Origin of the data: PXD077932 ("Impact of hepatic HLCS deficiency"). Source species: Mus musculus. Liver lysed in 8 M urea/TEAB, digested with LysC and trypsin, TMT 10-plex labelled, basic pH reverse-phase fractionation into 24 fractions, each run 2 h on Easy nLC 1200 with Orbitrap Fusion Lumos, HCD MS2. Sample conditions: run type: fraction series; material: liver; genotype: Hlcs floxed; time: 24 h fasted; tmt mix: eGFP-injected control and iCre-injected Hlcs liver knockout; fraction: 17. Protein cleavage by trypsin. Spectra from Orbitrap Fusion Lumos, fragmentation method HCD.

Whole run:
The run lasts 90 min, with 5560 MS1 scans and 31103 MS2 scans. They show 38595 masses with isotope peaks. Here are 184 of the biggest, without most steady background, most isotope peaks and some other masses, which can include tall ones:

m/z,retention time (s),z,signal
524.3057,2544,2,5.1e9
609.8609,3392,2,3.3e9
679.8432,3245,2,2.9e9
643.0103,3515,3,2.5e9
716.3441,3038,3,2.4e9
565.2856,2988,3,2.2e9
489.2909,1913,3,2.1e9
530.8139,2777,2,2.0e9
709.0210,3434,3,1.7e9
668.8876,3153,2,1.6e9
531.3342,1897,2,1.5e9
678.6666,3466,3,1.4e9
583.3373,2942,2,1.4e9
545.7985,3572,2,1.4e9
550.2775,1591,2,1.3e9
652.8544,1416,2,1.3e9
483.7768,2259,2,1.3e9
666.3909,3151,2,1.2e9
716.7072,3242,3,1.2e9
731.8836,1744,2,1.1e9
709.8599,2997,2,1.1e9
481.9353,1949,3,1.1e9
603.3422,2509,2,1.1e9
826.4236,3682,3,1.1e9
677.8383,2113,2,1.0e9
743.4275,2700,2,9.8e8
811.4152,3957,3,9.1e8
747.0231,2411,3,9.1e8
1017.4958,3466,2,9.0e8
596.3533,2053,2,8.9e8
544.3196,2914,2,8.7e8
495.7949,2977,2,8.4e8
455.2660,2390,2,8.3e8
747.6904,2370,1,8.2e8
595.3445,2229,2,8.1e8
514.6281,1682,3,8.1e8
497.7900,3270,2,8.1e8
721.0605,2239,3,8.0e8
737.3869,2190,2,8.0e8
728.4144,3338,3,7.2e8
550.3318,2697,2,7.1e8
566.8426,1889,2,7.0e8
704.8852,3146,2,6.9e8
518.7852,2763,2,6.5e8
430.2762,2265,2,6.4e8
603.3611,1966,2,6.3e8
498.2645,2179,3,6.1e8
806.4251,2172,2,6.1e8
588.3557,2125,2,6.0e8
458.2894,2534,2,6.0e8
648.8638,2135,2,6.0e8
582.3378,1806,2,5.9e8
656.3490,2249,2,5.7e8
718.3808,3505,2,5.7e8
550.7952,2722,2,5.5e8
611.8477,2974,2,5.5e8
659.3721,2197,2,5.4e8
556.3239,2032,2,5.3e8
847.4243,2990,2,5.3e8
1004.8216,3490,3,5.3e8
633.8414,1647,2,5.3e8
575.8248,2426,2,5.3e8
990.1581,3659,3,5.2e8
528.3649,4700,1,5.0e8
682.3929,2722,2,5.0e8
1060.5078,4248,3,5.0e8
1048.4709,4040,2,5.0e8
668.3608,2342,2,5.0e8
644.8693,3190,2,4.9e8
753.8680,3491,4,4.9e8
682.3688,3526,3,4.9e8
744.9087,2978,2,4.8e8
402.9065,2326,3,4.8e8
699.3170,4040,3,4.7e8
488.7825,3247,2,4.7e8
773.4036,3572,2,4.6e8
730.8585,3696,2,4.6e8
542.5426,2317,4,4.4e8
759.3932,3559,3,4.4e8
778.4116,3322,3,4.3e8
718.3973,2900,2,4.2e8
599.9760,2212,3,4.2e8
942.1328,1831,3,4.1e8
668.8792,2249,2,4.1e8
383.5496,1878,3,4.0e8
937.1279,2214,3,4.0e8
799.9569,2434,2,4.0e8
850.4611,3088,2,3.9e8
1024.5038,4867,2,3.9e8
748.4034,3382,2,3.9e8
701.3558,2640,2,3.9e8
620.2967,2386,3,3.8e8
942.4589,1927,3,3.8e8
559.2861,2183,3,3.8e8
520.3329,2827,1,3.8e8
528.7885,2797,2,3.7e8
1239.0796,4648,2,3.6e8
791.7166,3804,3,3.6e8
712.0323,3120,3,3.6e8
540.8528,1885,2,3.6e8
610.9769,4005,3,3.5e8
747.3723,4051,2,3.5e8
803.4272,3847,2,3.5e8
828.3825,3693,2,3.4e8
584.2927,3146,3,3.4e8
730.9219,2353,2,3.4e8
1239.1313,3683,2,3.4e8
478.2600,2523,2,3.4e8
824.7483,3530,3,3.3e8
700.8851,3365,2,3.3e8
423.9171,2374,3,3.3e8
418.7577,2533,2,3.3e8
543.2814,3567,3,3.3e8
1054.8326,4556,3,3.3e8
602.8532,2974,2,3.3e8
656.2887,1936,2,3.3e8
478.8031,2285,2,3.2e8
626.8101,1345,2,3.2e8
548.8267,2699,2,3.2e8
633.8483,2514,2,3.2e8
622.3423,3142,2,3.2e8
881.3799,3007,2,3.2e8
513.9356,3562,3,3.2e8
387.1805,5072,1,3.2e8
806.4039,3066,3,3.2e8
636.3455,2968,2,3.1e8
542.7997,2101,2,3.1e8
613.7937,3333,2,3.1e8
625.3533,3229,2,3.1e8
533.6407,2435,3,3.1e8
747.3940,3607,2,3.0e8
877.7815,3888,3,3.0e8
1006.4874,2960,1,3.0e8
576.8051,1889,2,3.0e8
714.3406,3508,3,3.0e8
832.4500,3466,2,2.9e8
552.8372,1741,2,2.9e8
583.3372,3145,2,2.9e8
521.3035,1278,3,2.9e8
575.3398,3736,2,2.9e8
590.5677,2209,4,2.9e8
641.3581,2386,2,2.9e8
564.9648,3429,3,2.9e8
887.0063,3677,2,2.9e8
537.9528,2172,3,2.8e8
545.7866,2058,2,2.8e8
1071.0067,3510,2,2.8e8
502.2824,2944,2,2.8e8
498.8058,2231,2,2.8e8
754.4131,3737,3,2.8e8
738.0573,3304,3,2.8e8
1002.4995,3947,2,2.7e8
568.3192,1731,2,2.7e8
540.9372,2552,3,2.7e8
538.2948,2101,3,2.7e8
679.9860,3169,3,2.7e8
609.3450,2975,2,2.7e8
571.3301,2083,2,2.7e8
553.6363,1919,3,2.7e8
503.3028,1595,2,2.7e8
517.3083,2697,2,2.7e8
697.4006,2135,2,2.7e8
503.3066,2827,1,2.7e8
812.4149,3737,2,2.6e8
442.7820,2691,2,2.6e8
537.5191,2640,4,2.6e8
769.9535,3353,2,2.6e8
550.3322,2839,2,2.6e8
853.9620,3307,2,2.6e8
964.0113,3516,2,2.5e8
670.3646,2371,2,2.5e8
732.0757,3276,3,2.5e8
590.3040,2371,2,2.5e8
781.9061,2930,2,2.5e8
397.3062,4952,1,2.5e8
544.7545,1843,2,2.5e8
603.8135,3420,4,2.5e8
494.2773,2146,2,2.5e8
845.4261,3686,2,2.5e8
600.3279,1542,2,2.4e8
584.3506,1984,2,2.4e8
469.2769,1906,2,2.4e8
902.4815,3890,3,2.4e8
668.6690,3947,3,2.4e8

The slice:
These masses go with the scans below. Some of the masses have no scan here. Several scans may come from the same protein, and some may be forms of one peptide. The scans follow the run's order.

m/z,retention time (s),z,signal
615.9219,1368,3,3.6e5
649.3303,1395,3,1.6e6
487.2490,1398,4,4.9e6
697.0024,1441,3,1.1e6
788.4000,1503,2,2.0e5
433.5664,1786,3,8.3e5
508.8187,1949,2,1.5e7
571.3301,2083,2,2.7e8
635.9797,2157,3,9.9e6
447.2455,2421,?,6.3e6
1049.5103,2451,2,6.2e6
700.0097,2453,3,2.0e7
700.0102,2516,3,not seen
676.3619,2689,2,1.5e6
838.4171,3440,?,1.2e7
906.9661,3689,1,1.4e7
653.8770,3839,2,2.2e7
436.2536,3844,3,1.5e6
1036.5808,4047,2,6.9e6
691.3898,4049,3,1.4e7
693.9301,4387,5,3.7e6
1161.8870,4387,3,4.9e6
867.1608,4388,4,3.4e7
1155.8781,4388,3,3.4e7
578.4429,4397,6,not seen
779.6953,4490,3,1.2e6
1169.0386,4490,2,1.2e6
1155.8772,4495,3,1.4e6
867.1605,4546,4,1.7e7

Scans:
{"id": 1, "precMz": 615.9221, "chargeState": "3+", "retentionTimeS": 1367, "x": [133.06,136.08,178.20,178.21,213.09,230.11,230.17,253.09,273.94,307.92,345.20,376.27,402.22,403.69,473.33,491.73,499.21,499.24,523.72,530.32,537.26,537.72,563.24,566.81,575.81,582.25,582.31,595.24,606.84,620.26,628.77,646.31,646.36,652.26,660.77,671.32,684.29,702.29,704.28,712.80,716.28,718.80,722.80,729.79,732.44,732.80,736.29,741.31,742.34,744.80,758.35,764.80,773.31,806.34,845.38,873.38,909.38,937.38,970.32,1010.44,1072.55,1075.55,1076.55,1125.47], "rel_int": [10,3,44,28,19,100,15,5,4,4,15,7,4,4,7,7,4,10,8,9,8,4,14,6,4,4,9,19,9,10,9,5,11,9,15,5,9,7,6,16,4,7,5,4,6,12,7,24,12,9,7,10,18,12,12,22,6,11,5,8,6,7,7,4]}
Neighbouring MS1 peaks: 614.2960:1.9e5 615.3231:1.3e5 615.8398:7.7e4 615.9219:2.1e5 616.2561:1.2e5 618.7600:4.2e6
Suggested sequence: (+229.16)-DGPM(+15.99)C(+57.02)MHDNQGGAPN
Probability correct: 95%
Source protein: Catalase (Cat, P24270)
Fragment annotation:
133.06 y(1)
213.09 y(2)-NH3
230.11 y(2)
230.17 cleaved tag
345.20 b(1)
402.22 b(2)
537.72 b(7) 2+
582.31 b(4)-CH4SO
595.24 b(8) 2+
646.31 b(4)
652.26 b(9) 2+
716.28 b(10) 2+
736.29 b(11)-NH3 2+
742.34 b(5)-CH4SO
744.80 b(11) 2+
764.80 b(12)-NH3 2+
773.31 b(12) 2+
806.34 b(5)
873.38 b(6)-CH4SO
909.38 y(9)
937.38 b(6)
1010.44 b(7)-CH4SO
1125.47 b(8)-CH4SO

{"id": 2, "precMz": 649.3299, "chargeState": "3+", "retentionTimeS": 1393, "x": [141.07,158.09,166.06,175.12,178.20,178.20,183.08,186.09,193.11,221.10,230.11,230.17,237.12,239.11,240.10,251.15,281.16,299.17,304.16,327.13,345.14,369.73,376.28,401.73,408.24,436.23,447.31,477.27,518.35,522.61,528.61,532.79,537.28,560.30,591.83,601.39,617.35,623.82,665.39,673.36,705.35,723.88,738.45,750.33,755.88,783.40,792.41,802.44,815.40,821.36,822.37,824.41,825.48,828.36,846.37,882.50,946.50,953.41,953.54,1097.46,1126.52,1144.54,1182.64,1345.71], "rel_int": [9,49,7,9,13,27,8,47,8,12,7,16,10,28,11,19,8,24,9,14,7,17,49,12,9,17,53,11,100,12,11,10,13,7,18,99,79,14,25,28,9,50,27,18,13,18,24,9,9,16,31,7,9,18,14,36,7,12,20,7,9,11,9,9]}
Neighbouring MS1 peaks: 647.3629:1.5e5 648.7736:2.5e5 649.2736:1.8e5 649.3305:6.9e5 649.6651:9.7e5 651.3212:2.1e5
Suggested sequence: NAIHTYTQAGSHM(+15.99)AAK(+229.16)
Probability correct: 99%
Source protein: Catalase (Cat, P24270)
Fragment annotation:
158.09 a(2)
186.09 b(2)
230.17 cleaved tag
281.16 b(3)-H2O
299.17 b(3)
369.73 y(5)-CH4SO 2+
376.28 y(1)
401.73 y(5) 2+
408.24 a(4)
436.23 b(4)
447.31 y(2)
518.35 y(3)
537.28 b(5)
591.83 y(10)-CH4SO 2+
601.39 y(4)-CH4SO
623.82 y(10) 2+
665.39 y(4)
673.36 y(11)-CH4SO 2+
705.35 y(11) 2+
723.88 y(12)-CH4SO 2+
738.45 y(5)-CH4SO
755.88 y(12) 2+
792.41 y(13)-CH4SO 2+
802.44 y(5)
815.40 y(13)-H2O 2+
824.41 y(13) 2+
825.48 y(6)-CH4SO
882.50 y(7)-CH4SO
946.50 y(7)
953.54 y(8)-CH4SO
1126.52 b(11)-H2O
1144.54 b(11)
1182.64 y(10)-CH4SO
1345.71 y(11)-CH4SO

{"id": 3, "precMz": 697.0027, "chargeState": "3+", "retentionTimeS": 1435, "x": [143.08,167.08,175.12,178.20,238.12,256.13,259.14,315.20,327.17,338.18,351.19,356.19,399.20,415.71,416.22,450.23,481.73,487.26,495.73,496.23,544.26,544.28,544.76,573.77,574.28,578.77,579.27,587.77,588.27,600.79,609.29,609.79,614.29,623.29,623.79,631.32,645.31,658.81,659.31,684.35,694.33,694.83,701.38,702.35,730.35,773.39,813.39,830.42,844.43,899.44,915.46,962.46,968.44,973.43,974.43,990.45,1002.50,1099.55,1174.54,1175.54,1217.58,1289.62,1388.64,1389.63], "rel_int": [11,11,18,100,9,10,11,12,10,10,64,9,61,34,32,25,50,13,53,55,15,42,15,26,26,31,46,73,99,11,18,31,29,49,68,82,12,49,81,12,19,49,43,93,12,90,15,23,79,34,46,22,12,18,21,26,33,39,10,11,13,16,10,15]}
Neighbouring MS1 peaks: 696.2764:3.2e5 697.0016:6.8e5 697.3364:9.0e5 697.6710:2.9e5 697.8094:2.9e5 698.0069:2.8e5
Suggested sequence: (+229.16)-RAEDEC(+57.02)PSAAAASGAPGSR
Probability correct: 99%
Source protein: PRKC apoptosis WT1 regulator protein (Pawr, Q925B0)
Fragment annotation:
143.08 internal AA
175.12 y(1)
238.12 internal PSA-H2O
256.13 internal PSA
327.17 internal PSAA
351.19 b(4) 2+
399.20 y(4)-NH3
415.71 b(5) 2+
416.22 y(4)
487.26 y(5)
495.73 b(6) 2+
496.23 b(6) 2+ M+1
544.26 b(7) 2+
544.28 y(6)
544.76 b(7) 2+ M+1
578.77 b(8)-H2O 2+
587.77 b(8) 2+
588.27 b(8) 2+ M+1
614.29 y(7)-NH3
623.29 b(9) 2+
623.79 b(9) 2+ M+1
631.32 y(7)
658.81 b(10) 2+
684.35 b(4)-NH3
694.33 b(11) 2+
701.38 b(4)
702.35 y(8)
773.39 y(9)
813.39 b(5)-NH3
830.42 b(5)
844.43 y(10)
915.46 y(11)
962.46 a(6)
973.43 b(6)-NH3
974.43 b(6)-NH3 M+1
990.45 b(6)
1002.50 y(12)
1099.55 y(13)
1174.54 b(8)
1175.54 b(8) M+1
1388.64 y(15)
1389.63 y(15) M+1

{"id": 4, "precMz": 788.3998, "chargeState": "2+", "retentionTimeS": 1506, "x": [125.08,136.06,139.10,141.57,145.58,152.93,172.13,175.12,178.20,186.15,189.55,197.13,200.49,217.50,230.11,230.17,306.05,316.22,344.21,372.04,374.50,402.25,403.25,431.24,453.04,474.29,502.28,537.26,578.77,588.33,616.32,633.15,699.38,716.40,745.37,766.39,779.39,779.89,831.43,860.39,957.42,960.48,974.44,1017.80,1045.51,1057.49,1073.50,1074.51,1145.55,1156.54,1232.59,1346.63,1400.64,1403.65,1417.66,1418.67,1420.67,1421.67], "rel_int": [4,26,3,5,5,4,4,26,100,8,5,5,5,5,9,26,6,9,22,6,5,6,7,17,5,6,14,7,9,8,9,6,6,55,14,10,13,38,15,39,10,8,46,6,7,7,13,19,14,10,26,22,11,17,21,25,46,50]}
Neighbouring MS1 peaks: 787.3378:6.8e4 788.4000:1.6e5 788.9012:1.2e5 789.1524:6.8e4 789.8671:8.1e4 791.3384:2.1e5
Suggested sequence: (+229.16)-NSANEDNVTQVR
Probability correct: 99%
Source protein: Catalase (Cat, P24270)
Fragment annotation:
175.12 y(1)
230.11 internal TQ
230.17 cleaved tag
316.22 a(1)
344.21 b(1)
402.25 y(3)
403.25 a(2)
431.24 b(2)
474.29 a(3)
502.28 b(3)
616.32 b(4)
699.38 y(6)-NH3
716.40 y(6)
745.37 b(5)
779.39 prec-H2O 2+
779.89 prec-NH3 2+
831.43 y(7)
860.39 b(6)
957.42 b(7)-NH3
960.48 y(8)
974.44 b(7)
1045.51 a(8)
1057.49 y(9)-NH3
1073.50 b(8)
1074.51 y(9)
1145.55 y(10)
1156.54 b(9)-H2O
1232.59 y(11)

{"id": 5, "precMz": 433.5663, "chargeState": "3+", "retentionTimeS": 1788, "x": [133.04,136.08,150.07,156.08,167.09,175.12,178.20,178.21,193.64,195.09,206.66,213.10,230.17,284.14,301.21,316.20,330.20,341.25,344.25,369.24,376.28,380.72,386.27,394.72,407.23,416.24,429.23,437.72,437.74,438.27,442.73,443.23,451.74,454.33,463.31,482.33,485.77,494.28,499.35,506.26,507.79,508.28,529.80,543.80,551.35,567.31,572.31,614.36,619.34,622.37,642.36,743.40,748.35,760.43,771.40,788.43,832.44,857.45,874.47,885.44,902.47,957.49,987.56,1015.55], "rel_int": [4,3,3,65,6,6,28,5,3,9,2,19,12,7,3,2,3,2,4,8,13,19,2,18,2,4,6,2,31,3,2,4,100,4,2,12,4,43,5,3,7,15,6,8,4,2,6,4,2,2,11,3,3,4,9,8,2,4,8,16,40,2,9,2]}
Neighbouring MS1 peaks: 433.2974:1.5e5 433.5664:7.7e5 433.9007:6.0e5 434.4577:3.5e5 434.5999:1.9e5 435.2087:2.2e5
Suggested sequence: (+229.16)-RLC(+57.02)ENIAGH
Probability correct: 99%
Source protein: Catalase (Cat, P24270)
Fragment annotation:
133.04 imm C(cam)
156.08 y(1)
193.64 b(1) 2+
195.09 y(2)-H2O
213.10 y(2)
230.17 cleaved tag
284.14 y(3)
330.20 b(3) 2+
386.27 b(1)
394.72 b(4) 2+
442.73 b(5)-H2O 2+
443.23 b(5)-NH3 2+
451.74 b(5) 2+
482.33 b(2)-NH3
499.35 b(2)
508.28 b(6) 2+
543.80 b(7) 2+
572.31 b(8) 2+
642.36 b(3)-NH3
760.43 a(4)
771.40 b(4)-NH3
788.43 b(4)
874.47 a(5)
885.44 b(5)-NH3
902.47 b(5)
987.56 a(6)
1015.55 b(6)

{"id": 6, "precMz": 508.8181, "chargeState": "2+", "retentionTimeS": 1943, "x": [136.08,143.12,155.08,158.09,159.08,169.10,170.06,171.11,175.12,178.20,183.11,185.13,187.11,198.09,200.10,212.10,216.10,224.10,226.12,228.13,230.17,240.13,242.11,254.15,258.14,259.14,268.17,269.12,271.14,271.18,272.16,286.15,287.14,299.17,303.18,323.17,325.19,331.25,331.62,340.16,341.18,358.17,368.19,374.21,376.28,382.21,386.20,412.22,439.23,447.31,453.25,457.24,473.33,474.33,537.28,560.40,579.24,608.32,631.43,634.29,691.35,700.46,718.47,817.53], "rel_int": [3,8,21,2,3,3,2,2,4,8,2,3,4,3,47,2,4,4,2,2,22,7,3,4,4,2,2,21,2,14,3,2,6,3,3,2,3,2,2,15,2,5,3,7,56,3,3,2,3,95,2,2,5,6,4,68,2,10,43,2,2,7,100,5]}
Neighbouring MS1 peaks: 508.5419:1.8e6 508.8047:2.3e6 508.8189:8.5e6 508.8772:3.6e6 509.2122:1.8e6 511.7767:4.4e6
Suggested sequence: AGAVSALAK(+229.16)
Probability correct: 99%
Source protein: Coatomer subunit gamma-1 (Copg1, Q9QZE5)
Fragment annotation:
143.12 internal AV-CO
159.08 internal SA
169.10 internal VS-H2O
171.11 internal AV
185.13 internal AL
187.11 internal VS
200.10 b(3)
228.13 internal GAV
230.17 cleaved tag
240.13 internal AVS-H2O
254.15 internal SAL-H2O
258.14 internal AVS
271.18 a(4)
272.16 internal SAL
299.17 b(4)
368.19 b(5)-H2O
376.28 y(1)
386.20 b(5)
439.23 b(6)-H2O
447.31 y(2)
457.24 b(6)
560.40 y(3)
631.43 y(4)
700.46 y(5)-H2O
718.47 y(5)
817.53 y(6)

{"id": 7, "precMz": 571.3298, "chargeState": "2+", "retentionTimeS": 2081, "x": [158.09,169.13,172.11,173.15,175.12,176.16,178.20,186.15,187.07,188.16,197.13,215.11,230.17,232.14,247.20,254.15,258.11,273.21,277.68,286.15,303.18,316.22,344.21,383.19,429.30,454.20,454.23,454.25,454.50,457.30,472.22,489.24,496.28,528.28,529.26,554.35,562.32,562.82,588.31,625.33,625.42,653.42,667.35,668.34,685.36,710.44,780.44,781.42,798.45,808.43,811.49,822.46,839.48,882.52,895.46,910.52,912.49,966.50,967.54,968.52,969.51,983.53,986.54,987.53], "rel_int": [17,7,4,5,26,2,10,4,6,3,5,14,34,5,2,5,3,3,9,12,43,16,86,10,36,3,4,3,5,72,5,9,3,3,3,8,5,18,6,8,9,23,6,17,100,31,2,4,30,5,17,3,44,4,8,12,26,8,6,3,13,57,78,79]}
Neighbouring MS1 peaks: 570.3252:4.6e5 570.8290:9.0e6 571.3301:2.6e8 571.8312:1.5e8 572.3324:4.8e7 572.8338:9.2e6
Suggested sequence: (+229.16)-NLPVGEAGR
Probability correct: 99%
Source protein: Catalase (Cat, P24270)
Fragment annotation:
158.09 y(1)-NH3
169.13 internal PV-CO
175.12 y(1)
187.07 internal GE
197.13 internal PV
215.11 y(2)-NH3
230.17 cleaved tag
232.14 y(2)
254.15 internal PVG
258.11 internal GEA
286.15 y(3)-NH3
303.18 y(3)
316.22 a(1)
344.21 b(1)
383.19 internal PVGE
429.30 a(2)
454.23 internal PVGEA
457.30 b(2)
472.22 y(5)-NH3
489.24 y(5)
554.35 b(3)
562.32 prec-H2O 2+
562.82 prec-NH3 2+
588.31 y(6)
625.42 a(4)
653.42 b(4)
667.35 y(7)-H2O
668.34 y(7)-NH3
685.36 y(7)
710.44 b(5)
780.44 y(8)-H2O
781.42 y(8)-NH3
798.45 y(8)
811.49 a(6)
822.46 b(6)-NH3
839.48 b(6)
882.52 a(7)
910.52 b(7)
967.54 b(8)

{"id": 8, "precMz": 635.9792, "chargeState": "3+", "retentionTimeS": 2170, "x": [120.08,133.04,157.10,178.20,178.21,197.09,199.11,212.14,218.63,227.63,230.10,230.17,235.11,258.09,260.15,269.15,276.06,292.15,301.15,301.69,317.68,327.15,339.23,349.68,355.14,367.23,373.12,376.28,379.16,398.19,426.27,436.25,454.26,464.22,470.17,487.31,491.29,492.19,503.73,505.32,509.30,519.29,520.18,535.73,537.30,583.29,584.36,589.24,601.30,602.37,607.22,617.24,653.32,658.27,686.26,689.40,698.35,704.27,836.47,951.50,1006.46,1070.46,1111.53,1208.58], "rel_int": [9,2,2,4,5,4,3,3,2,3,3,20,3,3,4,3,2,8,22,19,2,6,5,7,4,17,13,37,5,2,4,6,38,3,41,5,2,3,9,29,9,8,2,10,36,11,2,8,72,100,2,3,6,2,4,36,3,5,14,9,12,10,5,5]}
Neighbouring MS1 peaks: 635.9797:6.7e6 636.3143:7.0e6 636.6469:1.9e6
Suggested sequence: (+229.16)-HSM(+15.99)PPC(+57.02)DFSPEK(+229.16)
Probability correct: 99%
Source protein: Alanine--glyoxylate aminotransferase 2, mitochondrial (Agxt2, Q3UEG6)
Fragment annotation:
120.08 imm F
133.04 imm C(cam)
218.63 b(2)-H2O 2+
227.63 b(2) 2+
230.10 internal PC(+57.02)-CO
230.17 cleaved tag
235.11 internal FS
258.09 internal PC(+57.02)
276.06 internal C(+57.02)D
292.15 b(3)-H2O 2+
301.15 b(3) 2+
301.69 y(3) 2+
339.23 a(1)
349.68 b(4) 2+
355.14 internal PPC(+57.02)
367.23 b(1)
373.12 internal PC(+57.02)D
376.28 y(1)
426.27 a(2)
436.25 b(2)-H2O
454.26 b(2)
470.17 internal PPC(+57.02)D
487.31 y(2)-H2O
505.32 y(2)
520.18 internal PC(+57.02)DF
535.73 b(7) 2+
537.30 b(3)-CH4SO
583.29 b(3)-H2O
584.36 y(3)-H2O
601.30 b(3)
602.37 y(3)
607.22 internal PC(+57.02)DFS
617.24 internal PPC(+57.02)DF
653.32 y(9) 2+
689.40 y(4)
698.35 b(4)
704.27 internal PPC(+57.02)DFS
836.47 y(5)
951.50 y(6)
1006.46 b(7)-CH4SO
1070.46 b(7)
1111.53 y(7)
1208.58 y(8)

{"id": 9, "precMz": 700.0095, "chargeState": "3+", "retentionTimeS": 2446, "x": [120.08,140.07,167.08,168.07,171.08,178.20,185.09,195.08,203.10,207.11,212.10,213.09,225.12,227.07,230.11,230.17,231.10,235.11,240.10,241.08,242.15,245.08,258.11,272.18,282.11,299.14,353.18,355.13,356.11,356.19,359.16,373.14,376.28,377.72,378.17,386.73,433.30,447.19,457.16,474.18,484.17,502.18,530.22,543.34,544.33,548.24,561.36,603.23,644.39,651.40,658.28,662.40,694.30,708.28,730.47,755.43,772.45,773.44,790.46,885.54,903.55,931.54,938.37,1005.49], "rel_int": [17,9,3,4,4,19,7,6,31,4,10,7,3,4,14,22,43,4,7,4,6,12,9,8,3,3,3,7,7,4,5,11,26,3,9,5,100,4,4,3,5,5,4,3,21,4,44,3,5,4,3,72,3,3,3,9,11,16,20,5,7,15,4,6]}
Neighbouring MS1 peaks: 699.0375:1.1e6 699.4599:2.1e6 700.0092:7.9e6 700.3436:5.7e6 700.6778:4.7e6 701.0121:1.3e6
Suggested sequence: TEFSTQEDEQLQTQGK(+229.16)
Probability correct: 99%
Source protein: Phytanoyl-CoA dioxygenase domain-containing protein 1 (Phyhd1, Q9DB26)
Fragment annotation:
120.08 imm F
203.10 a(2)
207.11 internal FS-CO
212.10 internal TQ-H2O
213.09 b(2)-H2O
227.07 internal ED-H2O
230.11 internal TQ
230.17 cleaved tag
231.10 b(2)
235.11 internal FS
240.10 internal QE-H2O
242.15 internal QL
245.08 internal ED
258.11 internal QE
355.13 internal QED-H2O
359.16 internal TQE
373.14 internal QED
376.28 y(1)
378.17 b(3)
386.73 y(5)-H2O 2+
433.30 y(2)
447.19 b(4)-H2O
474.18 internal TQED
502.18 internal QEDE
543.34 y(3)-H2O
544.33 y(3)-NH3
548.24 b(5)-H2O
561.36 y(3)
644.39 y(4)-H2O
662.40 y(4)
694.30 b(6)
772.45 y(5)-H2O
773.44 y(5)-NH3
790.46 y(5)
885.54 y(6)-H2O
903.55 y(6)
938.37 b(8)

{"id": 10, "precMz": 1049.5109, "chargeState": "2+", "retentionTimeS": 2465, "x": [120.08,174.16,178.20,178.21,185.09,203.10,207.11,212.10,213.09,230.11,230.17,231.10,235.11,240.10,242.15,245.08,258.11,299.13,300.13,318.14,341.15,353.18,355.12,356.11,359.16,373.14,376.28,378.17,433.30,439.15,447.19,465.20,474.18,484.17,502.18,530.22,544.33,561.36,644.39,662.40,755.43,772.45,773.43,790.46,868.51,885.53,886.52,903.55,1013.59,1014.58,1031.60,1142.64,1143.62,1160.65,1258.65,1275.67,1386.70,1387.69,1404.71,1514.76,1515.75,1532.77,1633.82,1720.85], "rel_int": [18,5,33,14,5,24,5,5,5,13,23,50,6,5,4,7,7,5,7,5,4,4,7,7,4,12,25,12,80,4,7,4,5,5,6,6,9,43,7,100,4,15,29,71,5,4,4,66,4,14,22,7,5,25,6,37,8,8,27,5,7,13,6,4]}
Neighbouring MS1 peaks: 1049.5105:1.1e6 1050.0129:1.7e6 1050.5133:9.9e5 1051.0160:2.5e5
Same neutral mass as scan 9, at another charge and at about the same time. Recurring here: that scan's b(2), b(3), y(1), y(2), y(3), y(4), y(5) and y(6).
Suggested sequence: TEFSTQEDEQLQTQGK(+229.16)
Probability correct: 99%
Source protein: Phytanoyl-CoA dioxygenase domain-containing protein 1 (Phyhd1, Q9DB26)
Fragment annotation:
120.08 imm F
203.10 a(2)
207.11 internal FS-CO
212.10 internal TQ-H2O
213.09 b(2)-H2O
230.11 internal TQ
230.17 cleaved tag
231.10 b(2)
235.11 internal FS
240.10 internal QE-H2O
242.15 internal QL
245.08 internal ED
258.11 internal QE
341.15 internal TQE-H2O
355.12 internal QED-H2O
359.16 internal TQE
373.14 internal QED
376.28 y(1)
378.17 b(3)
433.30 y(2)
447.19 b(4)-H2O
465.20 b(4)
474.18 internal TQED
502.18 internal QEDE
544.33 y(3)-NH3
561.36 y(3)
644.39 y(4)-H2O
662.40 y(4)
772.45 y(5)-H2O
773.43 y(5)-NH3
790.46 y(5)
885.53 y(6)-H2O
886.52 y(6)-NH3
903.55 y(6)
1013.59 y(7)-H2O
1014.58 y(7)-NH3
1031.60 y(7)
1142.64 y(8)-H2O
1143.62 y(8)-NH3
1160.65 y(8)
1258.65 y(9)-NH3
1275.67 y(9)
1386.70 y(10)-H2O
1387.69 y(10)-NH3
1404.71 y(10)
1514.76 y(11)-H2O
1515.75 y(11)-NH3
1532.77 y(11)
1633.82 y(12)
1720.85 y(13)

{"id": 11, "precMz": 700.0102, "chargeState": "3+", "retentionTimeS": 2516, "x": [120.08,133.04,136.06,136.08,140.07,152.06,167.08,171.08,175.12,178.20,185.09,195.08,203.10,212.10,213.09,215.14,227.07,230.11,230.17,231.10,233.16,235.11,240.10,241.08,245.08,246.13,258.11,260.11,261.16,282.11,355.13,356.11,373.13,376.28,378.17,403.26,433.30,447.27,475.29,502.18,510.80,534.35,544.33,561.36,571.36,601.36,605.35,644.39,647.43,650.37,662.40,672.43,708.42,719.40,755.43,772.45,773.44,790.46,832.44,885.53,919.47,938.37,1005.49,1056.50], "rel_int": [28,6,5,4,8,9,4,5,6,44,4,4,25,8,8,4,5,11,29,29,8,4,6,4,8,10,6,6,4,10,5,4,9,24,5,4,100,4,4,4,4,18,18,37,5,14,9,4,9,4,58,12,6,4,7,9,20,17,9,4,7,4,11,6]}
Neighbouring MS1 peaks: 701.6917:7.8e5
Same neutral mass as scan 10, at another charge. Shared peaks include that scan's b(2), b(3), y(1), y(2), y(3), y(4) and y(5).
Suggested sequence: TEFSTQEDEQLQTQGK(+229.16)
Probability correct: 99%
Source protein: Phytanoyl-CoA dioxygenase domain-containing protein 1 (Phyhd1, Q9DB26)
Fragment annotation:
120.08 imm F
203.10 a(2)
212.10 internal TQ-H2O
213.09 b(2)-H2O
227.07 internal ED-H2O
230.11 internal TQ
230.17 cleaved tag
231.10 b(2)
235.11 internal FS
240.10 internal QE-H2O
245.08 internal ED
258.11 internal QE
355.13 internal QED-H2O
373.13 internal QED
376.28 y(1)
378.17 b(3)
433.30 y(2)
502.18 internal QEDE
544.33 y(3)-NH3
561.36 y(3)
644.39 y(4)-H2O
662.40 y(4)
772.45 y(5)-H2O
773.44 y(5)-NH3
790.46 y(5)
885.53 y(6)-H2O
938.37 b(8)

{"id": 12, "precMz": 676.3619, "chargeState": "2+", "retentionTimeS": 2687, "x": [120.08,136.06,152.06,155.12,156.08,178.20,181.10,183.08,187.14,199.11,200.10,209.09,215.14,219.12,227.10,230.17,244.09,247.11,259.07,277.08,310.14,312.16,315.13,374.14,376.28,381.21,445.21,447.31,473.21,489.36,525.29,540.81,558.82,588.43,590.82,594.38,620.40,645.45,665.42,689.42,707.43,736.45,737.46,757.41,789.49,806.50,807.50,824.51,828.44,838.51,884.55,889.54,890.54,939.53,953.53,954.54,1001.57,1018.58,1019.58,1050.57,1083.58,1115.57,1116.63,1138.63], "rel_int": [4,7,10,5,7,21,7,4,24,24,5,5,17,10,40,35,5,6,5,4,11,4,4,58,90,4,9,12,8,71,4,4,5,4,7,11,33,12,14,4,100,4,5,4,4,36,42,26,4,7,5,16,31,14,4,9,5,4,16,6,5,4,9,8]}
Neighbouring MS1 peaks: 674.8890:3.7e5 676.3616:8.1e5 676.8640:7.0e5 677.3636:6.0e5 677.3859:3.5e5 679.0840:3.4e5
Suggested sequence: ATPEM(+15.99)VSMLK(+229.16)
Probability correct: 99%
Source protein: Glutaryl-CoA dehydrogenase, mitochondrial (Gcdh, Q60759)
Fragment annotation:
230.17 cleaved tag
374.14 internal PEM(+15.99)
376.28 y(1)
473.21 internal PEM(+15.99)V
489.36 y(2)
620.40 y(3)
689.42 y(4)-H2O
707.43 y(4)
806.50 y(5)
889.54 y(6)-CH4SO
953.53 y(6)
1018.58 y(7)-CH4SO

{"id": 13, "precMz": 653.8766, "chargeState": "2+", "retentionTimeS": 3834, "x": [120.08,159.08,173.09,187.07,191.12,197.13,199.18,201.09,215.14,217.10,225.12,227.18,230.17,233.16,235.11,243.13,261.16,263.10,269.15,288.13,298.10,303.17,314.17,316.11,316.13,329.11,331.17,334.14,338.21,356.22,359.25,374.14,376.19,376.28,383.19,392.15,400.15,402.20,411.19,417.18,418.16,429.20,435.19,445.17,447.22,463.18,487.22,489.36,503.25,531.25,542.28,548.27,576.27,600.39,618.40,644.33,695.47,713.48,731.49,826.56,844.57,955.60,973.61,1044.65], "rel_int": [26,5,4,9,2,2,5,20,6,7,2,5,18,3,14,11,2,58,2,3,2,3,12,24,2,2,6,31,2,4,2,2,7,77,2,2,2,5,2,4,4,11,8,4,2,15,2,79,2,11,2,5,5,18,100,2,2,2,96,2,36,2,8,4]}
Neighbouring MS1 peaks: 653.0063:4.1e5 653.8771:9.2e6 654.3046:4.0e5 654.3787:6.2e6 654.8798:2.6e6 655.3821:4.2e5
Suggested sequence: FDAELLEIK(+229.16)
Probability correct: 99%
Source protein: RWD domain-containing protein 1 (Rwdd1, Q9CQK7)
Fragment annotation:
120.08 imm F
159.08 internal DA-CO
173.09 internal AE-CO
187.07 internal DA
199.18 internal LL-CO
201.09 internal AE
215.14 internal EL-CO
225.12 internal EL-H2O
227.18 internal LL
230.17 cleaved tag
235.11 a(2)
243.13 internal EL
263.10 b(2)
298.10 internal DAE-H2O
314.17 internal AEL
316.11 internal DAE
316.13 b(3)-H2O
334.14 b(3)
338.21 internal ELL-H2O
356.22 internal ELL
359.25 y(1)-NH3
376.28 y(1)
429.20 internal DAEL
435.19 a(4)
445.17 b(4)-H2O
463.18 b(4)
489.36 y(2)
548.27 a(5)
576.27 b(5)
600.39 y(3)-H2O
618.40 y(3)
713.48 y(4)-H2O
731.49 y(4)
826.56 y(5)-H2O
844.57 y(5)
955.60 y(6)-H2O
973.61 y(6)
1044.65 y(7)

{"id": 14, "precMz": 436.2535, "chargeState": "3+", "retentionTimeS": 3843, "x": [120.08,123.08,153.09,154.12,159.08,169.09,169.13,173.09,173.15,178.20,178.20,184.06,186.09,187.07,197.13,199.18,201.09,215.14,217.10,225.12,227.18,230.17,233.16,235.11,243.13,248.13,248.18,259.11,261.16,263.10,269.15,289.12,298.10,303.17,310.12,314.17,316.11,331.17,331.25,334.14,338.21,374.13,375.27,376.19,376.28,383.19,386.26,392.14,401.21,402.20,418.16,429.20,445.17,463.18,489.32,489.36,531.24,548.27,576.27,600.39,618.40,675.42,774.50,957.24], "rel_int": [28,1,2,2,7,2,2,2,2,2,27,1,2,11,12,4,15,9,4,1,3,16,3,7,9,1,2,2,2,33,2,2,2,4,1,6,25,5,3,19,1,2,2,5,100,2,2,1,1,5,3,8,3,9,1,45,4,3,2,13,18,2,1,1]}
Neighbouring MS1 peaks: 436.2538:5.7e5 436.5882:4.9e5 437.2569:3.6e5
Same neutral mass as scan 13, at another charge and at about the same time. The peaks in common include scan 13's b(2), b(3), b(4), b(5), y(1), y(2) and y(3).
Suggested sequence: FDAELLEIK(+229.16)
Probability correct: 99%
Source protein: RWD domain-containing protein 1 (Rwdd1, Q9CQK7)
Fragment annotation:
120.08 imm F
159.08 internal DA-CO
173.09 internal AE-CO
187.07 internal DA
199.18 internal LL-CO
201.09 internal AE
215.14 internal EL-CO
225.12 internal EL-H2O
227.18 internal LL
230.17 cleaved tag
235.11 a(2)
243.13 internal EL
263.10 b(2)
298.10 internal DAE-H2O
314.17 internal AEL
316.11 internal DAE
334.14 b(3)
376.28 y(1)
429.20 internal DAEL
445.17 b(4)-H2O
463.18 b(4)
489.36 y(2)
548.27 a(5)
576.27 b(5)
600.39 y(3)-H2O
618.40 y(3)

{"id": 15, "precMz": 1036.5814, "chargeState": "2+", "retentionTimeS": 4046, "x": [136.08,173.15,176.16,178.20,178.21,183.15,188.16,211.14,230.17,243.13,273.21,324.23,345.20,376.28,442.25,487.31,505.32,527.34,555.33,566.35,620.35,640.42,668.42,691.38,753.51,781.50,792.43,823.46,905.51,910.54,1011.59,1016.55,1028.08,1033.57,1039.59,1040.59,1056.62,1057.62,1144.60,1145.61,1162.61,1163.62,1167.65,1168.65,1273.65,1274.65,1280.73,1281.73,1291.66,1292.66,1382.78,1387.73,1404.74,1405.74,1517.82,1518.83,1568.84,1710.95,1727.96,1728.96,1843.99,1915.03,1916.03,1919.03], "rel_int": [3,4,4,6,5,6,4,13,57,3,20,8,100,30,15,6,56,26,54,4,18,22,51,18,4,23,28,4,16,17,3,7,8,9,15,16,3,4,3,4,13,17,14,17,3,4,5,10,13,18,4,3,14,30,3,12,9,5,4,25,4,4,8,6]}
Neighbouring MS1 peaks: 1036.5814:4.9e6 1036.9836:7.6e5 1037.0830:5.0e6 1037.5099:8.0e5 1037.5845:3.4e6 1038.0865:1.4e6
Suggested sequence: (+229.16)-DPLILEEQLTADEK(+229.16)
Probability correct: 99%
Source protein: Glutaryl-CoA dehydrogenase, mitochondrial (Gcdh, Q60759)
Fragment annotation:
183.15 internal PL-CO
211.14 internal PL
230.17 cleaved tag
243.13 internal LE
324.23 internal PLI
345.20 b(1)
376.28 y(1)
442.25 b(2)
487.31 y(2)-H2O
505.32 y(2)
527.34 a(3)
555.33 b(3)
566.35 internal PLILE
620.35 y(3)
640.42 a(4)
668.42 b(4)
691.38 y(4)
753.51 a(5)
781.50 b(5)
792.43 y(5)
905.51 y(6)
910.54 b(6)
1011.59 a(7)
1016.55 y(7)-NH3
1028.08 prec-NH3 2+
1033.57 y(7)
1039.59 b(7)
1040.59 b(7) M+1
1144.60 y(8)-H2O
1145.61 y(8)-H2O M+1
1162.61 y(8)
1163.62 y(8) M+1
1167.65 b(8)
1168.65 b(8) M+1
1273.65 y(9)-H2O
1274.65 y(9)-H2O M+1
1280.73 b(9)
1291.66 y(9)
1292.66 y(9) M+1
1404.74 y(10)
1517.82 y(11)
1727.96 y(13)

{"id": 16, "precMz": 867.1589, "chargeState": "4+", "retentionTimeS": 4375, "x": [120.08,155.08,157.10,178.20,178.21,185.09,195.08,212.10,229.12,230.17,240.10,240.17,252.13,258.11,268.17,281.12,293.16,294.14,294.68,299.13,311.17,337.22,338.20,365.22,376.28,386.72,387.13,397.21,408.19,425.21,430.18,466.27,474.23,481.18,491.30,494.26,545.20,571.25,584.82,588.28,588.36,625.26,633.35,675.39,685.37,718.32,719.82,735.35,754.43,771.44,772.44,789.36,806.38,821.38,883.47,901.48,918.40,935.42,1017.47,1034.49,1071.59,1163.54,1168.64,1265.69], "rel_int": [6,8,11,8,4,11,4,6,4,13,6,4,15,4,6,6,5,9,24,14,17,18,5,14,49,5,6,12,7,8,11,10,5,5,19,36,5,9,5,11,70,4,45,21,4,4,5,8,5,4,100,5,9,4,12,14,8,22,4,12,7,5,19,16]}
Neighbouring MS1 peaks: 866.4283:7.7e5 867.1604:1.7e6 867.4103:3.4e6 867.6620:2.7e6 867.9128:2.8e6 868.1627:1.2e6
Suggested sequence: NPVNYFAEVEQM(+15.99)AFDPSNMPPGIEPSPDK(+229.16)
Probability correct: 90%
Close rivals: NPVNYFAEVEQMAFDPSNM(+15.99)PPGIEPSPDK(+229.16) (10%)
Source protein: Catalase (Cat, P24270)
Fragment annotation, taking the likeliest candidate:
120.08 imm F
155.08 internal PG
157.10 internal PS-CO
185.09 internal PS
195.08 b(2)-NH3
212.10 b(2)
229.12 internal EV
230.17 cleaved tag
240.10 internal EQ-H2O
252.13 internal PPG
258.11 internal EQ
268.17 internal PGI
281.12 internal PSN-H2O
293.16 b(3)-H2O
294.14 b(3)-NH3
294.68 y(3) 2+
299.13 internal PSN
311.17 b(3)
338.20 y(4) 2+
365.22 internal PPGI
376.28 y(1)
386.72 y(5) 2+
397.21 internal PGIE
408.19 b(4)-NH3
425.21 b(4)
430.18 internal PSNM
474.23 internal PVNY
481.18 internal M(+15.99)AFD
491.30 y(2)
494.26 internal PPGIE
571.25 b(5)-NH3
584.82 y(9) 2+
588.28 b(5)
588.36 y(3)
633.35 y(10) 2+
675.39 y(4)
718.32 b(6)-NH3
735.35 b(6)
754.43 y(5)-H2O
772.44 y(5)
789.36 b(7)-NH3
806.38 b(7)
883.47 y(6)-H2O
901.48 y(6)
918.40 b(8)-NH3
935.42 b(8)
1017.47 b(9)-NH3
1034.49 b(9)
1071.59 y(8)
1163.54 b(10)
1168.64 y(9)
1265.69 y(10)

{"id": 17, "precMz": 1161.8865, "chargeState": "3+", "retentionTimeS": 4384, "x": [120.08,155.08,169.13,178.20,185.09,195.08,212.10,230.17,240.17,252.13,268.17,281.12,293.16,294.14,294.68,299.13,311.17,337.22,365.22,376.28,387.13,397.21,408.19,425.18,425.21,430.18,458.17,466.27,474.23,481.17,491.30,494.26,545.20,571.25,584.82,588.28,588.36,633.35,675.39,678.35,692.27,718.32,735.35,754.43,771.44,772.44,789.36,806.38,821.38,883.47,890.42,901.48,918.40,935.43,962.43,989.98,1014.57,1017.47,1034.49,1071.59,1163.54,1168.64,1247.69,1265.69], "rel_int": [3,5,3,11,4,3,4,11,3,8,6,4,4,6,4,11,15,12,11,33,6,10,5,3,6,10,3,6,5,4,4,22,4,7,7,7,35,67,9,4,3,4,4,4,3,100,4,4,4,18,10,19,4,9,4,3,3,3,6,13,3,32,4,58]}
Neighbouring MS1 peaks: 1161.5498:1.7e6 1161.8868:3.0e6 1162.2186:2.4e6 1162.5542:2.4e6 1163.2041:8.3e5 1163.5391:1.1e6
Relative to scan 16, the neutral mass is about 18.03 Da heavier. Shared peaks include scan 16's y(4), y(5), y(6), y(8), y(9), y(9) 2+, y(10) and y(10) 2+.
Suggested sequence: (+229.16)-VNYFAEVEQM(+15.99)AFDPSNMPPGIEPSPDK(+229.16)
Probability correct: 75%
Close rivals: (+229.16)-VNYFAEVEQMAFDPSNM(+15.99)PPGIEPSPDK(+229.16) (15%)
Source protein: Catalase (Cat, P24270)
Fragment annotation, taking the likeliest candidate:
120.08 imm F
155.08 internal PG
185.09 internal PS
230.17 cleaved tag
252.13 internal PPG
268.17 internal PGI
281.12 internal PSN-H2O
294.68 y(3) 2+
299.13 internal PSN
365.22 internal PPGI
376.28 y(1)
397.21 internal PGIE
425.18 internal NYF
430.18 internal PSNM
481.17 internal M(+15.99)AFD
491.30 y(2)
494.26 internal PPGIE
584.82 y(9) 2+
588.36 y(3)
633.35 y(10) 2+
675.39 y(4)
754.43 y(5)-H2O
772.44 y(5)
883.47 y(6)-H2O
901.48 y(6)
1014.57 y(7)
1071.59 y(8)
1168.64 y(9)
1247.69 y(10)-H2O
1265.69 y(10)

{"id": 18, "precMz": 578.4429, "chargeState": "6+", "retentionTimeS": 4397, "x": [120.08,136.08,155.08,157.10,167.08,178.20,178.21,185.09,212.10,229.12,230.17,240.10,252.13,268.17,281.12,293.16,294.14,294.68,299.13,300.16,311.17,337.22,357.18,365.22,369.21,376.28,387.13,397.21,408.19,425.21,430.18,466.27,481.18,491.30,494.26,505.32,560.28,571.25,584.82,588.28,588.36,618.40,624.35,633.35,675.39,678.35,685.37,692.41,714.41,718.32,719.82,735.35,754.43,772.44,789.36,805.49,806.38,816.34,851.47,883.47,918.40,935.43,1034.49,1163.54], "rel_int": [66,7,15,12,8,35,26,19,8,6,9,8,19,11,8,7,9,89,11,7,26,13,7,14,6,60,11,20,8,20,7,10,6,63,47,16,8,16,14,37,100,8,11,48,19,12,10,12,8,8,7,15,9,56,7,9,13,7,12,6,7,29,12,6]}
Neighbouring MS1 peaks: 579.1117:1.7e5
Same neutral mass as scan 16, at another charge and at about the same time. Shared peaks include that scan's y(1), y(2), y(3), y(3) 2+, y(4), y(5), y(9) 2+ and y(10) 2+.
Suggested sequence: NPVNYFAEVEQM(+15.99)AFDPSNMPPGIEPSPDK(+229.16)
Probability correct: 80%
Close rivals: NPVNYFAEVEQMAFDPSNM(+15.99)PPGIEPSPDK(+229.16) (20%)
Source protein: Catalase (Cat, P24270)
Fragment annotation, taking the likeliest candidate:
120.08 imm F
136.08 imm Y
155.08 internal PG
157.10 internal PS-CO
167.08 internal PS-H2O
185.09 internal PS
212.10 b(2)
229.12 internal EV
230.17 cleaved tag
252.13 internal PPG
268.17 internal PGI
281.12 internal PSN-H2O
293.16 b(3)-H2O
294.14 b(3)-NH3
294.68 y(3) 2+
299.13 internal PSN
300.16 internal AEV
311.17 b(3)
357.18 internal VEQ
365.22 internal PPGI
376.28 y(1)
397.21 internal PGIE
408.19 b(4)-NH3
425.21 b(4)
430.18 internal PSNM
481.18 internal M(+15.99)AFD
491.30 y(2)
494.26 internal PPGIE
560.28 a(5)
571.25 b(5)-NH3
584.82 y(9) 2+
588.28 b(5)
588.36 y(3)
624.35 y(10)-H2O 2+
633.35 y(10) 2+
675.39 y(4)
718.32 b(6)-NH3
735.35 b(6)
754.43 y(5)-H2O
772.44 y(5)
789.36 b(7)-NH3
806.38 b(7)
883.47 y(6)-H2O
918.40 b(8)-NH3
935.43 b(8)
1034.49 b(9)
1163.54 b(10)

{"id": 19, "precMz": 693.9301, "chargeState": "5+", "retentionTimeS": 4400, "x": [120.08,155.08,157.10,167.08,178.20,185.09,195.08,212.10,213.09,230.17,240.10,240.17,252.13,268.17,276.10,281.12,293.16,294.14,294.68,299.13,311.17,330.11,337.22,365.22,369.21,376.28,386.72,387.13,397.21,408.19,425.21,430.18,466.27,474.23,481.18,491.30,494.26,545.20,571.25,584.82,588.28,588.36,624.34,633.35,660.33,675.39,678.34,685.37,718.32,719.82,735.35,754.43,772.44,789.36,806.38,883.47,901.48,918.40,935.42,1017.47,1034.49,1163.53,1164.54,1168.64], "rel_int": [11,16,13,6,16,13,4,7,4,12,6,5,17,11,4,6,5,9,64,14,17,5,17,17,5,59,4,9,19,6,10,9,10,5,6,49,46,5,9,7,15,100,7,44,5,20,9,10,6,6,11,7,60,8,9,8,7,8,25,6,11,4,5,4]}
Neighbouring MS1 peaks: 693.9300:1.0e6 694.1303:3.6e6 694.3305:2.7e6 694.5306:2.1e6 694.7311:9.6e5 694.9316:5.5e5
The same neutral mass as scan 16, at another charge and at about the same time. Recurring here: scan 16's y(3) 2+, y(4), y(5), y(5) 2+, y(6), y(9), y(9) 2+ and y(10) 2+.
Suggested sequence: NPVNYFAEVEQM(+15.99)AFDPSNMPPGIEPSPDK(+229.16)
Probability correct: 85%
Close rivals: NPVNYFAEVEQMAFDPSNM(+15.99)PPGIEPSPDK(+229.16) (10%)
Source protein: Catalase (Cat, P24270)
Fragment annotation, taking the likeliest candidate:
120.08 imm F
155.08 internal PG
157.10 internal PS-CO
167.08 internal PS-H2O
185.09 internal PS
195.08 b(2)-NH3
212.10 b(2)
213.09 internal DP
230.17 cleaved tag
252.13 internal PPG
268.17 internal PGI
276.10 internal QM(+15.99)
281.12 internal PSN-H2O
293.16 b(3)-H2O
294.14 b(3)-NH3
294.68 y(3) 2+
299.13 internal PSN
311.17 b(3)
365.22 internal PPGI
376.28 y(1)
386.72 y(5) 2+
397.21 internal PGIE
408.19 b(4)-NH3
425.21 b(4)
430.18 internal PSNM
474.23 internal PVNY
481.18 internal M(+15.99)AFD
491.30 y(2)
494.26 internal PPGIE
571.25 b(5)-NH3
584.82 y(9) 2+
588.28 b(5)
588.36 y(3)
624.34 y(10)-H2O 2+
633.35 y(10) 2+
675.39 y(4)
718.32 b(6)-NH3
735.35 b(6)
754.43 y(5)-H2O
772.44 y(5)
789.36 b(7)-NH3
806.38 b(7)
883.47 y(6)-H2O
901.48 y(6)
918.40 b(8)-NH3
935.42 b(8)
1017.47 b(9)-NH3
1034.49 b(9)
1163.53 b(10)
1164.54 b(10) M+1
1168.64 y(9)

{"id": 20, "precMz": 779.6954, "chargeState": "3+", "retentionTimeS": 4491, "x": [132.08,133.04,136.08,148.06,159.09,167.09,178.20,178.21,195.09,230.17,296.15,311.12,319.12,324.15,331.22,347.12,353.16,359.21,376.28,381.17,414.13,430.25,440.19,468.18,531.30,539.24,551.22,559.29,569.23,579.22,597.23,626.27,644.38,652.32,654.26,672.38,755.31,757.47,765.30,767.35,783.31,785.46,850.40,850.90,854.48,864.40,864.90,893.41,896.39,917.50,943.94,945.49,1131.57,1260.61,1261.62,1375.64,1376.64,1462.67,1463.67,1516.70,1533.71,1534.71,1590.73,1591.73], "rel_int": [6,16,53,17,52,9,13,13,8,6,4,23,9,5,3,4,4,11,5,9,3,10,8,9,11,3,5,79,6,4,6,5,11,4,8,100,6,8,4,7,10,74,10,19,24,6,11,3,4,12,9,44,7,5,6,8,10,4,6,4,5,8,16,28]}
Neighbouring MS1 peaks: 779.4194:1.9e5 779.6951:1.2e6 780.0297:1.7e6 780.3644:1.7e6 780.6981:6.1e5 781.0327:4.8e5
Suggested sequence: (+229.16)-EAELLC(+57.02)WEDSAGHWLYE
Probability correct: 99%
Source protein: Nucleoside diphosphate kinase 3 (Nme3, Q9WV85)
Fragment annotation:
133.04 imm C(cam)
136.08 imm Y
148.06 y(1)
159.09 imm W
167.09 internal GH-CO
195.09 internal GH
230.17 cleaved tag
296.15 internal HW-CO
311.12 y(2)
319.12 internal C(+57.02)W-CO
324.15 internal HW
331.22 a(1)
347.12 internal C(+57.02)W
353.16 internal SAGH
359.21 b(1)
381.17 internal GHW
430.25 b(2)
531.30 a(3)
539.24 y(9) 2+
559.29 b(3)
644.38 a(4)
672.38 b(4)
757.47 a(5)
785.46 b(5)
864.40 b(13) 2+
864.90 b(13) 2+ M+1
917.50 a(6)
945.49 b(6)
1131.57 b(7)
1260.61 b(8)
1261.62 b(8) M+1
1375.64 b(9)
1376.64 b(9) M+1
1462.67 b(10)
1463.67 b(10) M+1
1533.71 b(11)
1534.71 b(11) M+1
1590.73 b(12)
1591.73 b(12) M+1

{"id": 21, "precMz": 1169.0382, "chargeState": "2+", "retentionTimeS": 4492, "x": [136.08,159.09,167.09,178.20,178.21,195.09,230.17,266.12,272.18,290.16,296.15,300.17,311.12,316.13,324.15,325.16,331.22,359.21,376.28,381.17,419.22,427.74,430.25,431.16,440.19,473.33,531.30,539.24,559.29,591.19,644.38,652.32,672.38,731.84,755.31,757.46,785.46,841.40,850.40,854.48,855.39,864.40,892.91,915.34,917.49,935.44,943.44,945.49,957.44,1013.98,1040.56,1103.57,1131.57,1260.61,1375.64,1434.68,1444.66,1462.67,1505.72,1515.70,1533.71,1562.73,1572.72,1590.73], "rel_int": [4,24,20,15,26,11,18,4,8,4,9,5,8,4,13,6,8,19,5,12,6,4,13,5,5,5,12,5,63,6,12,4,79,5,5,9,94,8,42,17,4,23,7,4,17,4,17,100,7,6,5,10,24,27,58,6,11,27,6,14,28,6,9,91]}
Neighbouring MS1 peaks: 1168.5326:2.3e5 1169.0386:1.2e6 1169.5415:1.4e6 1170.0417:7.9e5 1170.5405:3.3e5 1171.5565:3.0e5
Same neutral mass as scan 20, in a different charge state and at about the same time. The peaks in common include scan 20's b(8), b(9), b(10), b(11), b(12), b(13) 2+, y(2) and y(9) 2+.
Suggested sequence: (+229.16)-EAELLC(+57.02)WEDSAGHWLYE
Probability correct: 99%
Source protein: Nucleoside diphosphate kinase 3 (Nme3, Q9WV85)
Fragment annotation:
136.08 imm Y
159.09 imm W
167.09 internal GH-CO
195.09 internal GH
230.17 cleaved tag
266.12 internal AGH
272.18 internal WL-CO
296.15 internal HW-CO
300.17 internal WL
311.12 y(2)
316.13 internal WE
324.15 internal HW
331.22 a(1)
359.21 b(1)
381.17 internal GHW
430.25 b(2)
431.16 internal WED
531.30 a(3)
539.24 y(9) 2+
559.29 b(3)
591.19 internal C(+57.02)WED
644.38 a(4)
672.38 b(4)
757.46 a(5)
785.46 b(5)
855.39 b(13)-H2O 2+
864.40 b(13) 2+
917.49 a(6)
945.49 b(6)
957.44 b(14) 2+
1013.98 b(15) 2+
1103.57 a(7)
1131.57 b(7)
1260.61 b(8)
1375.64 b(9)
1434.68 a(10)
1444.66 b(10)-H2O
1462.67 b(10)
1505.72 a(11)
1515.70 b(11)-H2O
1533.71 b(11)
1562.73 a(12)
1572.72 b(12)-H2O
1590.73 b(12)

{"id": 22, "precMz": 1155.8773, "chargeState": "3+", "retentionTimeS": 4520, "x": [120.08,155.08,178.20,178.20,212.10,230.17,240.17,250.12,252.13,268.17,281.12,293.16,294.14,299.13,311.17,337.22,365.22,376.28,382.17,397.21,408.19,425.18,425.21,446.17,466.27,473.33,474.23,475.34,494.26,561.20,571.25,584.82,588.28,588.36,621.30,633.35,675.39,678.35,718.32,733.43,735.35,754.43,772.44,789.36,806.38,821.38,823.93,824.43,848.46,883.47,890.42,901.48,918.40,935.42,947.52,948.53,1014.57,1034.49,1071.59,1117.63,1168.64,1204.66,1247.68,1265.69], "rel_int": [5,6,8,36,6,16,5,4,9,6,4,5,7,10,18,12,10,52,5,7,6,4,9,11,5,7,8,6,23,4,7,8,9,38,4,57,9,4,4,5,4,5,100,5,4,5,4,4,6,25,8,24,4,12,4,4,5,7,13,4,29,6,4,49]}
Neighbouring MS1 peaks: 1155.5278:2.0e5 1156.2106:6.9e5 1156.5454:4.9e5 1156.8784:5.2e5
The same neutral mass as scan 16, at another charge, but 2 min later. Shared peaks include that scan's y(4), y(5), y(6), y(8), y(9), y(9) 2+, y(10) and y(10) 2+.
Suggested sequence: NPVNYFAEVEQM(+15.99)AFDPSNMPPGIEPSPDK(+229.16)
Probability correct: 60%
Close rivals: NPVNYFAEVEQMAFDPSNM(+15.99)PPGIEPSPDK(+229.16) (35%)
Source protein: Catalase (Cat, P24270)
Fragment annotation, taking the likeliest candidate:
120.08 imm F
155.08 internal PG
212.10 b(2)
230.17 cleaved tag
252.13 internal PPG
268.17 internal PGI
281.12 internal PSN-H2O
293.16 b(3)-H2O
294.14 b(3)-NH3
299.13 internal PSN
311.17 b(3)
365.22 internal PPGI
376.28 y(1)
397.21 internal PGIE
408.19 b(4)-NH3
425.18 internal NYF
425.21 b(4)
474.23 internal PVNY
494.26 internal PPGIE
571.25 b(5)-NH3
584.82 y(9) 2+
588.28 b(5)
588.36 y(3)
621.30 internal PVNYF
633.35 y(10) 2+
675.39 y(4)
718.32 b(6)-NH3
735.35 b(6)
754.43 y(5)-H2O
772.44 y(5)
789.36 b(7)-NH3
806.38 b(7)
883.47 y(6)-H2O
901.48 y(6)
918.40 b(8)-NH3
935.42 b(8)
1014.57 y(7)
1034.49 b(9)
1071.59 y(8)
1168.64 y(9)
1247.68 y(10)-H2O
1265.69 y(10)

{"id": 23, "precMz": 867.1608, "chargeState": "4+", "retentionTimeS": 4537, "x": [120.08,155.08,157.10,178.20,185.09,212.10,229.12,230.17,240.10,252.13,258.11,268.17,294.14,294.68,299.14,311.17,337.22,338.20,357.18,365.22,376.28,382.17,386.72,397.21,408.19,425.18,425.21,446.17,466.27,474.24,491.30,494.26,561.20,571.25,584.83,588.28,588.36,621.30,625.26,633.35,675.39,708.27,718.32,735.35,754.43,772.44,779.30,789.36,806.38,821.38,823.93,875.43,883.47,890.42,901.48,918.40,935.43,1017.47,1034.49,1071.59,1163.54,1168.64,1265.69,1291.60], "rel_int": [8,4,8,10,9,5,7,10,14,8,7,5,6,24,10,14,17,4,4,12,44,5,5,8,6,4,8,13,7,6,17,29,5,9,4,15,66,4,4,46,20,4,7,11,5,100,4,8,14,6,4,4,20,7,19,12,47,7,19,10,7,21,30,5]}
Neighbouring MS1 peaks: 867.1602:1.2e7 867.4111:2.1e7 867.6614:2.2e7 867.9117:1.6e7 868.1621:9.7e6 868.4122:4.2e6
Same neutral mass as scan 19, at another charge, but 2 min later. Recurring here: that scan's y(3) 2+, y(4), y(5), y(5) 2+, y(6), y(9), y(9) 2+ and y(10) 2+.
Suggested sequence: NPVNYFAEVEQM(+15.99)AFDPSNMPPGIEPSPDK(+229.16)
Probability correct: 55%
Close rivals: NPVNYFAEVEQMAFDPSNM(+15.99)PPGIEPSPDK(+229.16) (40%)
Source protein: Catalase (Cat, P24270)
Fragment annotation, taking the likeliest candidate:
120.08 imm F
155.08 internal PG
157.10 internal PS-CO
185.09 internal PS
212.10 b(2)
229.12 internal EV
230.17 cleaved tag
240.10 internal EQ-H2O
252.13 internal PPG
258.11 internal EQ
268.17 internal PGI
294.14 b(3)-NH3
294.68 y(3) 2+
299.14 internal PSN
311.17 b(3)
338.20 y(4) 2+
357.18 internal VEQ
365.22 internal PPGI
376.28 y(1)
386.72 y(5) 2+
397.21 internal PGIE
408.19 b(4)-NH3
425.18 internal NYF
425.21 b(4)
474.24 internal PVNY
491.30 y(2)
494.26 internal PPGIE
571.25 b(5)-NH3
584.83 y(9) 2+
588.28 b(5)
588.36 y(3)
621.30 internal PVNYF
633.35 y(10) 2+
675.39 y(4)
718.32 b(6)-NH3
735.35 b(6)
754.43 y(5)-H2O
772.44 y(5)
789.36 b(7)-NH3
806.38 b(7)
883.47 y(6)-H2O
901.48 y(6)
918.40 b(8)-NH3
935.43 b(8)
1017.47 b(9)-NH3
1034.49 b(9)
1071.59 y(8)
1163.54 b(10)
1168.64 y(9)
1265.69 y(10)
1291.60 b(11)

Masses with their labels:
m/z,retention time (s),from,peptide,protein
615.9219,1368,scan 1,(+229.16)-DGPM(+15.99)C(+57.02)MHDNQGGAPN,Cat
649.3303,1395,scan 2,NAIHTYTQAGSHM(+15.99)AAK(+229.16),Cat
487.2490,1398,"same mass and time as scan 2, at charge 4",NAIHTYTQAGSHM(+15.99)AAK(+229.16),Cat
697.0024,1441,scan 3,(+229.16)-RAEDEC(+57.02)PSAAAASGAPGSR,Pawr
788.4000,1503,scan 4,(+229.16)-NSANEDNVTQVR,Cat
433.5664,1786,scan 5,(+229.16)-RLC(+57.02)ENIAGH,Cat
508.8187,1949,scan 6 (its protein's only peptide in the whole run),AGAVSALAK(+229.16),Copg1 (rests on one peptide)
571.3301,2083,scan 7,(+229.16)-NLPVGEAGR,Cat
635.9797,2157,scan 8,(+229.16)-HSM(+15.99)PPC(+57.02)DFSPEK(+229.16),Agxt2
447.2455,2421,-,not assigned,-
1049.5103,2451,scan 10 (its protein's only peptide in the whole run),TEFSTQEDEQLQTQGK(+229.16),Phyhd1 (rests on one peptide)
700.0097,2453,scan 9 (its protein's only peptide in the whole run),TEFSTQEDEQLQTQGK(+229.16),Phyhd1 (rests on one peptide)
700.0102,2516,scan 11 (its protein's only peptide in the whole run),TEFSTQEDEQLQTQGK(+229.16),Phyhd1 (rests on one peptide)
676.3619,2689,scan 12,ATPEM(+15.99)VSMLK(+229.16),Gcdh
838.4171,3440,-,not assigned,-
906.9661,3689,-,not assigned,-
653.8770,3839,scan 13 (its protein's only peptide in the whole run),FDAELLEIK(+229.16),Rwdd1 (rests on one peptide)
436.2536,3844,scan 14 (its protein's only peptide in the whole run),FDAELLEIK(+229.16),Rwdd1 (rests on one peptide)
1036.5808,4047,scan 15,(+229.16)-DPLILEEQLTADEK(+229.16),Gcdh
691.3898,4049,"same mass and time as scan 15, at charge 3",(+229.16)-DPLILEEQLTADEK(+229.16),Gcdh
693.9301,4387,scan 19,NPVNYFAEVEQM(+15.99)AFDPSNMPPGIEPSPDK(+229.16) (site uncertain),Cat
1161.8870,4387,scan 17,(+229.16)-VNYFAEVEQM(+15.99)AFDPSNMPPGIEPSPDK(+229.16) (site uncertain),Cat
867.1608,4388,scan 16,NPVNYFAEVEQM(+15.99)AFDPSNMPPGIEPSPDK(+229.16) (site uncertain),Cat
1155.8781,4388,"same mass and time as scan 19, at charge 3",NPVNYFAEVEQM(+15.99)AFDPSNMPPGIEPSPDK(+229.16) (site uncertain),Cat
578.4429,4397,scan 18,NPVNYFAEVEQM(+15.99)AFDPSNMPPGIEPSPDK(+229.16) (site uncertain),Cat
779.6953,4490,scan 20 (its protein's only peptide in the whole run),(+229.16)-EAELLC(+57.02)WEDSAGHWLYE,Nme3 (rests on one peptide)
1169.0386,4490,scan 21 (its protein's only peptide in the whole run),(+229.16)-EAELLC(+57.02)WEDSAGHWLYE,Nme3 (rests on one peptide)
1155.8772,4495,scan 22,NPVNYFAEVEQM(+15.99)AFDPSNMPPGIEPSPDK(+229.16) (site uncertain),Cat
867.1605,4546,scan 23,NPVNYFAEVEQM(+15.99)AFDPSNMPPGIEPSPDK(+229.16) (site uncertain),Cat

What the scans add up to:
- Scans 1, 2, 4, 5, 7, 16, 17, 18, 19, 22 and 23: 7 peptides of Catalase (Cat, P24270). These scans cover residues 244-252, 321-349, 389-403, 433-444, 458-466 and 507-522 of its 527 residues.
- Scans 12 and 15: 2 peptides of Glutaryl-CoA dehydrogenase, mitochondrial (Gcdh, Q60759). These scans cover residues 52-65 and 362-371 of its 438 residues.